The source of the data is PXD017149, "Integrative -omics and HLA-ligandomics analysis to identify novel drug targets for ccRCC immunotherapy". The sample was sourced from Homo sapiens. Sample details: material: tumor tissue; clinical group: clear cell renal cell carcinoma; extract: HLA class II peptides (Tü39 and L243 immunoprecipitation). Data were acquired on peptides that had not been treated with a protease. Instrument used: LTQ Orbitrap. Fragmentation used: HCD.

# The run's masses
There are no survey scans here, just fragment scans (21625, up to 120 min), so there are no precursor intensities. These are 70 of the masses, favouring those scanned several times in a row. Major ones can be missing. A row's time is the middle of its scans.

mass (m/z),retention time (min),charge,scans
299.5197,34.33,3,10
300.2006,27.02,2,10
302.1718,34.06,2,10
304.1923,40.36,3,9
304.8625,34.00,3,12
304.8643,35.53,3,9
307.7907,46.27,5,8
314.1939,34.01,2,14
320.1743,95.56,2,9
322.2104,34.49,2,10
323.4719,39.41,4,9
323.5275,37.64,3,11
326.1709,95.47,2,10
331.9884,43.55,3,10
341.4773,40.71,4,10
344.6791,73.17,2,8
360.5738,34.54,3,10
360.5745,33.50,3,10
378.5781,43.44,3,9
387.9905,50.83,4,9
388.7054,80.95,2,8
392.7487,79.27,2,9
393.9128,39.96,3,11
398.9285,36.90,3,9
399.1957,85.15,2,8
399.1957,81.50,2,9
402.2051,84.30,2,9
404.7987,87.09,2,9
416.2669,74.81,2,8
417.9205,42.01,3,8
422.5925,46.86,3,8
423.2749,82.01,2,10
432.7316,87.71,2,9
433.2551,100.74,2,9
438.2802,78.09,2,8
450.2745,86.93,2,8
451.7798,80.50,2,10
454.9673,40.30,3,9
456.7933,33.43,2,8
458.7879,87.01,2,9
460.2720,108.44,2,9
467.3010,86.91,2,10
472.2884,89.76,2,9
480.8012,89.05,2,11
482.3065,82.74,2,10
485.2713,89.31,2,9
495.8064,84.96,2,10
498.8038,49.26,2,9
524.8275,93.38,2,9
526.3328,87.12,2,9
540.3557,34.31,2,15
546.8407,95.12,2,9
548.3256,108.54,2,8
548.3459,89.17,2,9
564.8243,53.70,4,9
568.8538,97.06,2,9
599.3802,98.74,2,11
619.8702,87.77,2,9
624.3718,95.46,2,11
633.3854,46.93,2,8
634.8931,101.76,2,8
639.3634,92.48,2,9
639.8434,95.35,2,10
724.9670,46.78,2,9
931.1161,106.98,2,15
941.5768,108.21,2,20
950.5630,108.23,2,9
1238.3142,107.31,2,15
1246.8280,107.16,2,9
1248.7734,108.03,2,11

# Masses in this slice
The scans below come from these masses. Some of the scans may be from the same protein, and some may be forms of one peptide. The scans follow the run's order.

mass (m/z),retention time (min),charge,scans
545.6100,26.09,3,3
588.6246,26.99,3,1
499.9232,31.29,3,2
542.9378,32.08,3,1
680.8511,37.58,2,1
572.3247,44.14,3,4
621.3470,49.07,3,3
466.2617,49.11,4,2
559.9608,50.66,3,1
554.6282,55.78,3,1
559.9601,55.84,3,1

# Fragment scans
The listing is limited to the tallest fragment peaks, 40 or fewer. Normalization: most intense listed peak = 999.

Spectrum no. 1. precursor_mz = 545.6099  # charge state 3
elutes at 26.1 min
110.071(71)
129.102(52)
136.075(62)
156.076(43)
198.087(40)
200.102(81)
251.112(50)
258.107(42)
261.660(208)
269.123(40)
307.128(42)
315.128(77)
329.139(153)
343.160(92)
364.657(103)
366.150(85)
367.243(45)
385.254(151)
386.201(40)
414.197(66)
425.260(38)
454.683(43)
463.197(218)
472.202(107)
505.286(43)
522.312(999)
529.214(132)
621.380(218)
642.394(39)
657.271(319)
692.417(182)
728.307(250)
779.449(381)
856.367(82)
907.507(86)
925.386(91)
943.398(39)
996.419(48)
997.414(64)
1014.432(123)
Best hit: HNNYQAQSAVPLRH (confident, 99%)
Protein: Alkaline phosphatase, tissue-nonspecific isozyme (ALPL, P05186)
Assignments:
110.07: Imm-H
136.08: Imm-Y
156.08: y(1)
200.10: internal QA
261.66: y(4)(2+)
329.14: b(5)(2+)
364.66: b(6)(2+)
366.15: b(3)
367.24: internal PLR
386.20: internal QSAV
425.26: y(3)
463.20: b(8)-H2O(2+)
472.20: b(8)(2+)
505.29: y(4)-NH3
522.31: y(4)
529.21: b(4)
621.38: y(5)
657.27: b(5)
692.42: y(6)
728.31: b(6)
779.45: y(7)
856.37: b(7)
907.51: y(8)
925.39: b(8)-H2O
943.40: b(8)
996.42: b(9)-H2O
997.41: b(9)-NH3
1014.43: b(9)

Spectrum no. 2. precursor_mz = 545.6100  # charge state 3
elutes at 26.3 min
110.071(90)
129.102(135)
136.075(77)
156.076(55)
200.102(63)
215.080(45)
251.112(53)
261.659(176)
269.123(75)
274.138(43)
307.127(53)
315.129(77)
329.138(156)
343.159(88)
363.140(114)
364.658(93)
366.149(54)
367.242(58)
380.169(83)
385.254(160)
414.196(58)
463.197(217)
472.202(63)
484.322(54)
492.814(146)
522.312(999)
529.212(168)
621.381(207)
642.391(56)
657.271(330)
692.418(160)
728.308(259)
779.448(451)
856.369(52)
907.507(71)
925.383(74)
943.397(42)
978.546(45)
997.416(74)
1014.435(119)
Same precursor as scan 1 and at about the same time. Shared peaks include scan 1's b(9), y(1), y(4), y(4)(2+), y(5), y(6), y(7) and y(8).
Best hit: HNNYQAQSAVPLRH (confident, 99%)
Protein: Alkaline phosphatase, tissue-nonspecific isozyme (ALPL, P05186)
Assignments:
110.07: Imm-H
136.08: Imm-Y
156.08: y(1)
200.10: internal QA
261.66: y(4)(2+)
329.14: b(5)(2+)
364.66: b(6)(2+)
366.15: b(3)
367.24: internal PLR
463.20: b(8)-H2O(2+)
472.20: b(8)(2+)
522.31: y(4)
529.21: b(4)
621.38: y(5)
657.27: b(5)
692.42: y(6)
728.31: b(6)
779.45: y(7)
856.37: b(7)
907.51: y(8)
925.38: b(8)-H2O
943.40: b(8)
978.55: y(9)
997.42: b(9)-NH3
1014.44: b(9)

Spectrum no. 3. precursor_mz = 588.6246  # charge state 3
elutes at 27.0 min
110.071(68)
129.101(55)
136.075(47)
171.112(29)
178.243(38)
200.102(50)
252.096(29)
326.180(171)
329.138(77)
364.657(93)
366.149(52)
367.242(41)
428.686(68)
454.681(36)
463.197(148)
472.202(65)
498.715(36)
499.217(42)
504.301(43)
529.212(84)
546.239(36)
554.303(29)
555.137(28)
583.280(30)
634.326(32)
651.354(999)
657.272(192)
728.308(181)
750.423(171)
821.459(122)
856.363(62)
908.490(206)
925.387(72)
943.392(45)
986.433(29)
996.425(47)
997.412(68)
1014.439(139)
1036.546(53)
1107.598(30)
Against scan 2, this peptide measures about 129.04 Da heavier. Shared peaks include that scan's b(5), b(5)(2+), b(6), b(6)(2+), b(7), b(8), b(8)(2+) and b(9). Shifted by that mass, divided by the ion's charge: scan 2's y(4) to 651.35 (y(5) here), y(4)(2+) to 326.18 (y(5)(2+) here), y(5) to 750.42 (y(6) here), y(6) to 821.46 (y(7) here), y(7) to 908.49 (y(8) here).
Best hit: HNNYQAQSAVPLRHE (confident, 99%)
Protein: Alkaline phosphatase, tissue-nonspecific isozyme (ALPL, P05186)
Assignments:
110.07: Imm-H
136.08: Imm-Y
171.11: internal AV
200.10: internal QA
326.18: y(5)(2+)
329.14: b(5)(2+)
364.66: b(6)(2+)
366.15: b(3)
367.24: internal PLR
428.69: b(7)(2+)
463.20: b(8)-H2O(2+)
472.20: b(8)(2+)
498.72: b(9)-H2O(2+)
499.22: b(9)-H2O(2+) isotope
504.30: internal PLRH
529.21: b(4)
554.30: y(4)
634.33: y(5)-NH3
651.35: y(5)
657.27: b(5)
728.31: b(6)
750.42: y(6)
821.46: y(7)
856.36: b(7)
908.49: y(8)
925.39: b(8)-H2O
943.39: b(8)
986.43: a(9)
996.43: b(9)-H2O
997.41: b(9)-NH3
1014.44: b(9)
1036.55: y(9)

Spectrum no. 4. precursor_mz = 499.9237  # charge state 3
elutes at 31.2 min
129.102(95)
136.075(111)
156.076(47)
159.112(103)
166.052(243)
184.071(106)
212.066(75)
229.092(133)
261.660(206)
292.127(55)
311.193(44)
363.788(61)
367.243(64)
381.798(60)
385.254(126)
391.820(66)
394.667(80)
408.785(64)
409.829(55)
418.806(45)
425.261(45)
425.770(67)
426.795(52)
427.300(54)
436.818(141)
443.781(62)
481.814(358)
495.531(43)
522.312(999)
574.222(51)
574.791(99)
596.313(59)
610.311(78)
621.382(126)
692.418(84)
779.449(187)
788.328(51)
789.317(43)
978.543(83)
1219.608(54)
Compared with scan 1, this peptide measures about 137.06 Da lighter. The peaks in common include scan 1's y(1), y(3), y(4), y(4)(2+), y(5), y(6) and y(7). Shifted by that mass: scan 1's b(3) to 229.09 (b(2) here).
Best hit: NNYQAQSAVPLRH (confident, 99%)
Protein: Alkaline phosphatase, tissue-nonspecific isozyme (ALPL, P05186)
Assignments:
136.08: Imm-Y
156.08: y(1)
212.07: b(2)-NH3
229.09: b(2)
261.66: y(4)(2+)
292.13: internal YQ
311.19: y(5)(2+)
367.24: internal PLR
425.26: y(3)
522.31: y(4)
574.22: b(5)-NH3
621.38: y(5)
692.42: y(6)
779.45: y(7)
788.33: b(7)-H2O
789.32: b(7)-NH3
978.54: y(9)

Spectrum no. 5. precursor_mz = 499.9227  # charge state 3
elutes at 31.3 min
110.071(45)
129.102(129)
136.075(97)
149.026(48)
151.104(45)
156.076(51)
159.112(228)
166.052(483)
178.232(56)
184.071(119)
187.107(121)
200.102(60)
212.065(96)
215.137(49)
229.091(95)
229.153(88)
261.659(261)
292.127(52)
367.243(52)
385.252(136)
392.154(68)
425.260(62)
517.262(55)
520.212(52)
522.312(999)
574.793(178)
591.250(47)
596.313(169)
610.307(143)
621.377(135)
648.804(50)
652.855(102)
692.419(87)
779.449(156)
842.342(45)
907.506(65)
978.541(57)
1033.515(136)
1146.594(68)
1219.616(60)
The same precursor as scan 4 and at about the same time. The peaks in common include scan 4's y(1), y(3), y(4), y(4)(2+), y(5), y(6), y(7) and y(9).
Best hit: NNYQAQSAVPLRH (confident, 99%)
Protein: Alkaline phosphatase, tissue-nonspecific isozyme (ALPL, P05186)
Assignments:
110.07: Imm-H
136.08: Imm-Y
156.08: y(1)
200.10: internal QA
212.07: b(2)-NH3
229.09: b(2)
261.66: y(4)(2+)
292.13: internal YQ
367.24: internal PLR
392.15: b(3)
425.26: y(3)
520.21: b(4)
522.31: y(4)
591.25: b(5)
621.38: y(5)
692.42: y(6)
779.45: y(7)
907.51: y(8)
978.54: y(9)

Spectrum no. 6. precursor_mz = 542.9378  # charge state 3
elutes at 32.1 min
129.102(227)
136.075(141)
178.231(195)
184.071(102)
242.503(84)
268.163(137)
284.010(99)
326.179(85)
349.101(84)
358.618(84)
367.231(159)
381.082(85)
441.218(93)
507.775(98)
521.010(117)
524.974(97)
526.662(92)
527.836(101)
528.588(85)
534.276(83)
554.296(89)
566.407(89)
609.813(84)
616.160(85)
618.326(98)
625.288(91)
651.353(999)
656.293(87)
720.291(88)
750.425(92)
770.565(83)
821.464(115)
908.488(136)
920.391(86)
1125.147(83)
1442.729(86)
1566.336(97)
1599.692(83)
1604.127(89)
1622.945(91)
Against scan 4, the neutral mass is about 129.04 Da heavier. Moved by the same mass, divided by the ion's charge: that scan's y(3) to 554.30 (y(4) here), y(4) to 651.35 (y(5) here), y(4)(2+) to 326.18 (y(5)(2+) here), y(5) to 750.43 (y(6) here), y(6) to 821.46 (y(7) here).
Best hit: NNYQAQSAVPLRHE (confident, 99%)
Protein: Alkaline phosphatase, tissue-nonspecific isozyme (ALPL, P05186)
Assignments:
136.08: Imm-Y
268.16: internal AVP
326.18: y(5)(2+)
441.22: y(3)
554.30: y(4)
609.81: y(11)-NH3(2+)
618.33: y(11)(2+)
651.35: y(5)
750.43: y(6)
821.46: y(7)
908.49: y(8)

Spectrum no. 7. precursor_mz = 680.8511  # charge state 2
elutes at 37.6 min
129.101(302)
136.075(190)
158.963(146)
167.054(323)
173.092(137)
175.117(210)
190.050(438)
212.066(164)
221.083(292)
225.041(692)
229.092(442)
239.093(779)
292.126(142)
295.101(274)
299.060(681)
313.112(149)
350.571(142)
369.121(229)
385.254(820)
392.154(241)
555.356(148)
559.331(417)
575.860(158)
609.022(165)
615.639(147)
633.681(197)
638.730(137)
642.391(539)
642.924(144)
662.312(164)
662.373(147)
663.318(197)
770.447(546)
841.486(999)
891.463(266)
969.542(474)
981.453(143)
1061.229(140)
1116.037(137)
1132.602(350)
Relative to scan 5, this peptide measures about 137.06 Da lighter. The peaks in common include scan 5's b(2) and b(3). Moved by the same mass: scan 5's y(4) to 385.25 (y(3) here), y(6) to 555.36 (y(5) here), y(7) to 642.39 (y(6) here), y(8) to 770.45 (y(7) here), y(9) to 841.49 (y(8) here).
Best hit: NNYQAQSAVPLR (confident, 99%)
Protein: Alkaline phosphatase, tissue-nonspecific isozyme (ALPL, P05186)
Assignments:
136.08: Imm-Y
175.12: y(1)
212.07: b(2)-NH3
229.09: b(2)
292.13: internal YQ
385.25: y(3)
392.15: b(3)
555.36: y(5)
642.39: y(6)
770.45: y(7)
841.49: y(8)
969.54: y(9)
1132.60: y(10)

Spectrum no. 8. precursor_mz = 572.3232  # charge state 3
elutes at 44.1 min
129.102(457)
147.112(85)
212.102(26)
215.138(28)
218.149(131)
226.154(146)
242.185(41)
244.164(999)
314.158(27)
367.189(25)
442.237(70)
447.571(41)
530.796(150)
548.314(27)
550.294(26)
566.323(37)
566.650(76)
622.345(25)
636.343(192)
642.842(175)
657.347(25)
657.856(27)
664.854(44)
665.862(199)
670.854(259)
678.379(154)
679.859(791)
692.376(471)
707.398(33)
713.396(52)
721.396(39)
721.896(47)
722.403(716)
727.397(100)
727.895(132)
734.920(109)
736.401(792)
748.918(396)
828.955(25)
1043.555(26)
Best hit: RQRYEILTPNSIPK (fairly confident, 90%)
Protein: Myosin-9 (MYH9, P35579)
Assignments:
129.10: y(1)-H2O
147.11: y(1)
212.10: internal PN
215.14: internal LT
226.15: y(2)-H2O
244.16: y(2)
367.19: b(5)(2+)
530.80: b(8)(2+)
566.32: parent-H2O(3+)
566.65: parent-NH3(3+)
636.34: b(10)(2+)
670.85: b(11)-H2O(2+)
679.86: b(11)(2+)
727.40: b(12)-H2O(2+)
727.90: b(12)-H2O(2+) isotope
736.40: b(12)(2+)
1043.56: b(8)-NH3

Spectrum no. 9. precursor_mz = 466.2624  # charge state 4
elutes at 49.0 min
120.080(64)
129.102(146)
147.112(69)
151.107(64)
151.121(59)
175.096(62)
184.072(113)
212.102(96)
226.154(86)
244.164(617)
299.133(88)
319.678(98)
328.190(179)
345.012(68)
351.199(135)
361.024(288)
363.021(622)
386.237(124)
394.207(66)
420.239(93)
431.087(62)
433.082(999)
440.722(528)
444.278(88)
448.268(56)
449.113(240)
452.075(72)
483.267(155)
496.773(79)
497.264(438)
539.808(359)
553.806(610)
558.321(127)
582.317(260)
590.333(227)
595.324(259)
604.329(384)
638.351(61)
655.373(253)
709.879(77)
Against scan 8, this peptide measures about 147.07 Da heavier. Recurring here: scan 8's y(1) and y(2). Moved by the same mass, divided by the ion's charge: scan 8's b(5)(2+) to 440.72 (b(6)(2+) here), b(8)(2+) to 604.33 (b(9)(2+) here), b(10)(2+) to 709.88 (b(11)(2+) here).
Best hit: FRQRYEILTPNSIPK (confident, 99%)
Protein: Myosin-9 (MYH9, P35579)
Assignments:
120.08: Imm-F
129.10: y(1)-H2O
147.11: y(1)
212.10: internal PN
226.15: y(2)-H2O
244.16: y(2)
299.13: internal PNS
319.68: y(6)-NH3(2+)
328.19: y(6)(2+)
440.72: b(6)(2+)
444.28: y(4)
497.26: b(7)(2+)
553.81: b(8)(2+)
558.32: y(5)
595.32: b(9)-H2O(2+)
604.33: b(9)(2+)
638.35: y(6)-NH3
655.37: y(6)
709.88: b(11)(2+)

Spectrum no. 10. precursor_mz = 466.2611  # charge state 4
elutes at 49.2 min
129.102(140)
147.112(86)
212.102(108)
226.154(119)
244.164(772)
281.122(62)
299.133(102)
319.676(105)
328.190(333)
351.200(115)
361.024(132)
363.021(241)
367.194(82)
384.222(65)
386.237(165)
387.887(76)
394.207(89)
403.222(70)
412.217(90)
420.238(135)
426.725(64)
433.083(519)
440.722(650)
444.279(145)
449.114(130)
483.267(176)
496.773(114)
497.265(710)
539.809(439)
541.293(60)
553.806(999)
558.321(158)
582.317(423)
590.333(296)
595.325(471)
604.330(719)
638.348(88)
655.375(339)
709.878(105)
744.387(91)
Same precursor as scan 9 and at about the same time. Recurring here: scan 9's b(9)(2+), b(11)(2+), y(1), y(2), y(4), y(5), y(6) and y(6)(2+).
Best hit: FRQRYEILTPNSIPK (confident, 99%)
Protein: Myosin-9 (MYH9, P35579)
Assignments:
129.10: y(1)-H2O
147.11: y(1)
212.10: internal PN
226.15: y(2)-H2O
244.16: y(2)
281.12: internal PNS-H2O
299.13: internal PNS
319.68: y(6)-NH3(2+)
328.19: y(6)(2+)
367.19: b(5)-H2O(2+)
403.22: b(9)(3+)
412.22: internal PNSI
440.72: b(6)(2+)
444.28: y(4)
497.27: b(7)(2+)
541.29: y(5)-NH3
553.81: b(8)(2+)
558.32: y(5)
595.33: b(9)-H2O(2+)
604.33: b(9)(2+)
638.35: y(6)-NH3
655.38: y(6)
709.88: b(11)(2+)
744.39: b(12)-H2O(2+)

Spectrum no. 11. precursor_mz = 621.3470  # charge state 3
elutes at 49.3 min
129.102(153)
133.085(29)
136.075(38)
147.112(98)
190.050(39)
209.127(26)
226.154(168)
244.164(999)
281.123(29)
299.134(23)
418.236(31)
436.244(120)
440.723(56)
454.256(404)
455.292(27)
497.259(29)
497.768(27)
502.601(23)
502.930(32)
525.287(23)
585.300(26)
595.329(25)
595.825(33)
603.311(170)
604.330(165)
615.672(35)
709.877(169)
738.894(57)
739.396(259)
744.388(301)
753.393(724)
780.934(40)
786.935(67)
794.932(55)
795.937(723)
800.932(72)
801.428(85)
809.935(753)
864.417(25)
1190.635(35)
The same neutral mass as scan 9, in a different charge state and at about the same time. Shared peaks include that scan's b(6)(2+), b(9)(2+), b(11)(2+), y(1) and y(2).
Best hit: FRQRYEILTPNSIPK (confident, 99%)
Protein: Myosin-9 (MYH9, P35579)
Assignments:
129.10: y(1)-H2O
136.08: Imm-Y
147.11: y(1)
226.15: y(2)-H2O
244.16: y(2)
281.12: internal PNS-H2O
299.13: internal PNS
440.72: b(6)(2+)
595.33: b(9)-H2O(2+)
595.83: b(9)-H2O(2+) isotope
604.33: b(9)(2+)
615.67: parent-NH3(3+)
709.88: b(11)(2+)
739.40: y(7)-NH3
744.39: b(12)-H2O(2+)
753.39: b(12)(2+)
800.93: b(13)-H2O(2+)
801.43: b(13)-NH3(2+)
809.94: b(13)(2+)
1190.64: b(9)-NH3

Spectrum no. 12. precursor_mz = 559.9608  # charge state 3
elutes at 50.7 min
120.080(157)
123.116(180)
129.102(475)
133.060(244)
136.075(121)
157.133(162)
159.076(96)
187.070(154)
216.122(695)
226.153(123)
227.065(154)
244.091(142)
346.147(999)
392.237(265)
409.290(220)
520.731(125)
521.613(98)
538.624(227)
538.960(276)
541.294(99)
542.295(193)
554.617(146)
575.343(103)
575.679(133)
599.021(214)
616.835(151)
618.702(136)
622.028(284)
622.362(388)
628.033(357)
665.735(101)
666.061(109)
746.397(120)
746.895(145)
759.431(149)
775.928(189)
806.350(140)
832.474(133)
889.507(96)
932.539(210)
Best hit: DAMKAAM[+15.9949]ALEKKLNQ (leaning, 80%); or DAM[+15.9949]KAAMALEKKLNQ (doubtful, 5%)
Too few site-determining ions to place the modification firmly.
Protein: Ferritin light chain (FTL, P02792)
Assignments (best match):
159.08: a(2)
187.07: b(2)
244.09: y(2)-NH3
521.61: y(14)(3+)
538.62: parent-CH4SO(3+)
538.96: parent-CH4SO(3+) isotope
616.84: y(11)(2+)
746.40: y(13)(2+)
746.90: y(13)(2+) isotope
759.43: y(6)
806.35: b(8)

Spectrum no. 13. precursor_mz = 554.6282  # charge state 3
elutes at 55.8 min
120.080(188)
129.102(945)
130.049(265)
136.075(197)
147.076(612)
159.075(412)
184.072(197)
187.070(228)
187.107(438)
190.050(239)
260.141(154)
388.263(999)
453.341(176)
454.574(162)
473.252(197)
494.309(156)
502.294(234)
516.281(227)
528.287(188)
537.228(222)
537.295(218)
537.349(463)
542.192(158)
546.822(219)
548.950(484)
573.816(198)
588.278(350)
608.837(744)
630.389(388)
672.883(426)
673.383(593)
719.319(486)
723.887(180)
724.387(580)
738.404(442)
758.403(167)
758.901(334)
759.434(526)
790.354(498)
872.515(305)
Best hit: DAMKAAMALEKKLNQ (confident, 99%)
Protein: Ferritin light chain (FTL, P02792)
Assignments:
130.05: y(1)-NH3
147.08: y(1)
159.08: a(2)
187.07: b(2)
260.14: internal MK
502.29: y(4)
516.28: y(14)(3+)
548.95: parent-NH3(3+)
588.28: b(6)
608.84: y(11)(2+)
630.39: y(5)
672.88: y(12)(2+)
673.38: y(12)(2+) isotope
719.32: b(7)
738.40: y(13)(2+)
758.40: b(14)(2+)
759.43: y(6)
790.35: b(8)
872.52: y(7)

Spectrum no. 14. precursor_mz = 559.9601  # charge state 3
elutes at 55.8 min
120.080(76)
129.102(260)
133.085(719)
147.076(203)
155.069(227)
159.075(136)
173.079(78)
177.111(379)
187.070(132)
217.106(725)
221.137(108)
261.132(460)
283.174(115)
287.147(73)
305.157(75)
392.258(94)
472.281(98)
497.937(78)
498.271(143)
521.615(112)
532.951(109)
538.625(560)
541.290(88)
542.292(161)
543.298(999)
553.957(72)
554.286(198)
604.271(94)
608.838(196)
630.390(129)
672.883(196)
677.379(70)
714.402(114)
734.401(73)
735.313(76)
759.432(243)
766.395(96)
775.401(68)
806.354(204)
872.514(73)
Against scan 13, the neutral mass is about 16.00 Da heavier. The peaks in common include scan 13's b(2), y(1), y(5), y(6), y(7), y(11)(2+) and y(12)(2+). Moved by the same mass, divided by the ion's charge: scan 13's b(6) to 604.27, b(7) to 735.31, b(8) to 806.35, b(14)(2+) to 766.40, y(14)(3+) to 521.62.
Best hit: DAM[+15.9949]KAAMALEKKLNQ (confident, 99%)
Protein: Ferritin light chain (FTL, P02792)
Assignments:
147.08: y(1)
159.08: a(2)
187.07: b(2)
472.28: y(8)(2+)
497.94: y(13)(3+)
521.62: y(14)(3+)
538.63: parent-CH4SO(3+)
553.96: parent-H2O(3+)
554.29: parent-NH3(3+)
604.27: b(6)
608.84: y(11)(2+)
630.39: y(5)
672.88: y(12)(2+)
735.31: b(7)
759.43: y(6)
766.40: b(14)(2+)
806.35: b(8)
872.51: y(7)

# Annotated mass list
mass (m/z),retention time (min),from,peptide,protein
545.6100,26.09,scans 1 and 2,HNNYQAQSAVPLRH,ALPL
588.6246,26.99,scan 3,HNNYQAQSAVPLRHE,ALPL
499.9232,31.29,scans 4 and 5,NNYQAQSAVPLRH,ALPL
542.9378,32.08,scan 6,NNYQAQSAVPLRHE,ALPL
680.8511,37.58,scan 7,NNYQAQSAVPLR,ALPL
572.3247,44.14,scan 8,RQRYEILTPNSIPK,MYH9
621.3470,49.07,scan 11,FRQRYEILTPNSIPK,MYH9
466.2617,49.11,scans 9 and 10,FRQRYEILTPNSIPK,MYH9
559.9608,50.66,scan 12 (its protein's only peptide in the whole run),DAMKAAM[+15.9949]ALEKKLNQ (site uncertain),FTL (rests on one peptide)
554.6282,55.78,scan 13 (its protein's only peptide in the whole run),DAMKAAMALEKKLNQ,FTL (rests on one peptide)
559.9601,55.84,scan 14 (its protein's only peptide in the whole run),DAM[+15.9949]KAAMALEKKLNQ,FTL (rests on one peptide)

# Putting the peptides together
- Scans 1, 2, 3, 4, 5, 6 and 7: 5 peptides of Alkaline phosphatase, tissue-nonspecific isozyme (ALPL, P05186). These scans cover residues 438-452 of its 524 residues.
- Scans 8, 9, 10 and 11: 2 peptides of Myosin-9 (MYH9, P35579). These scans cover residues 717-731 of its 1960 residues.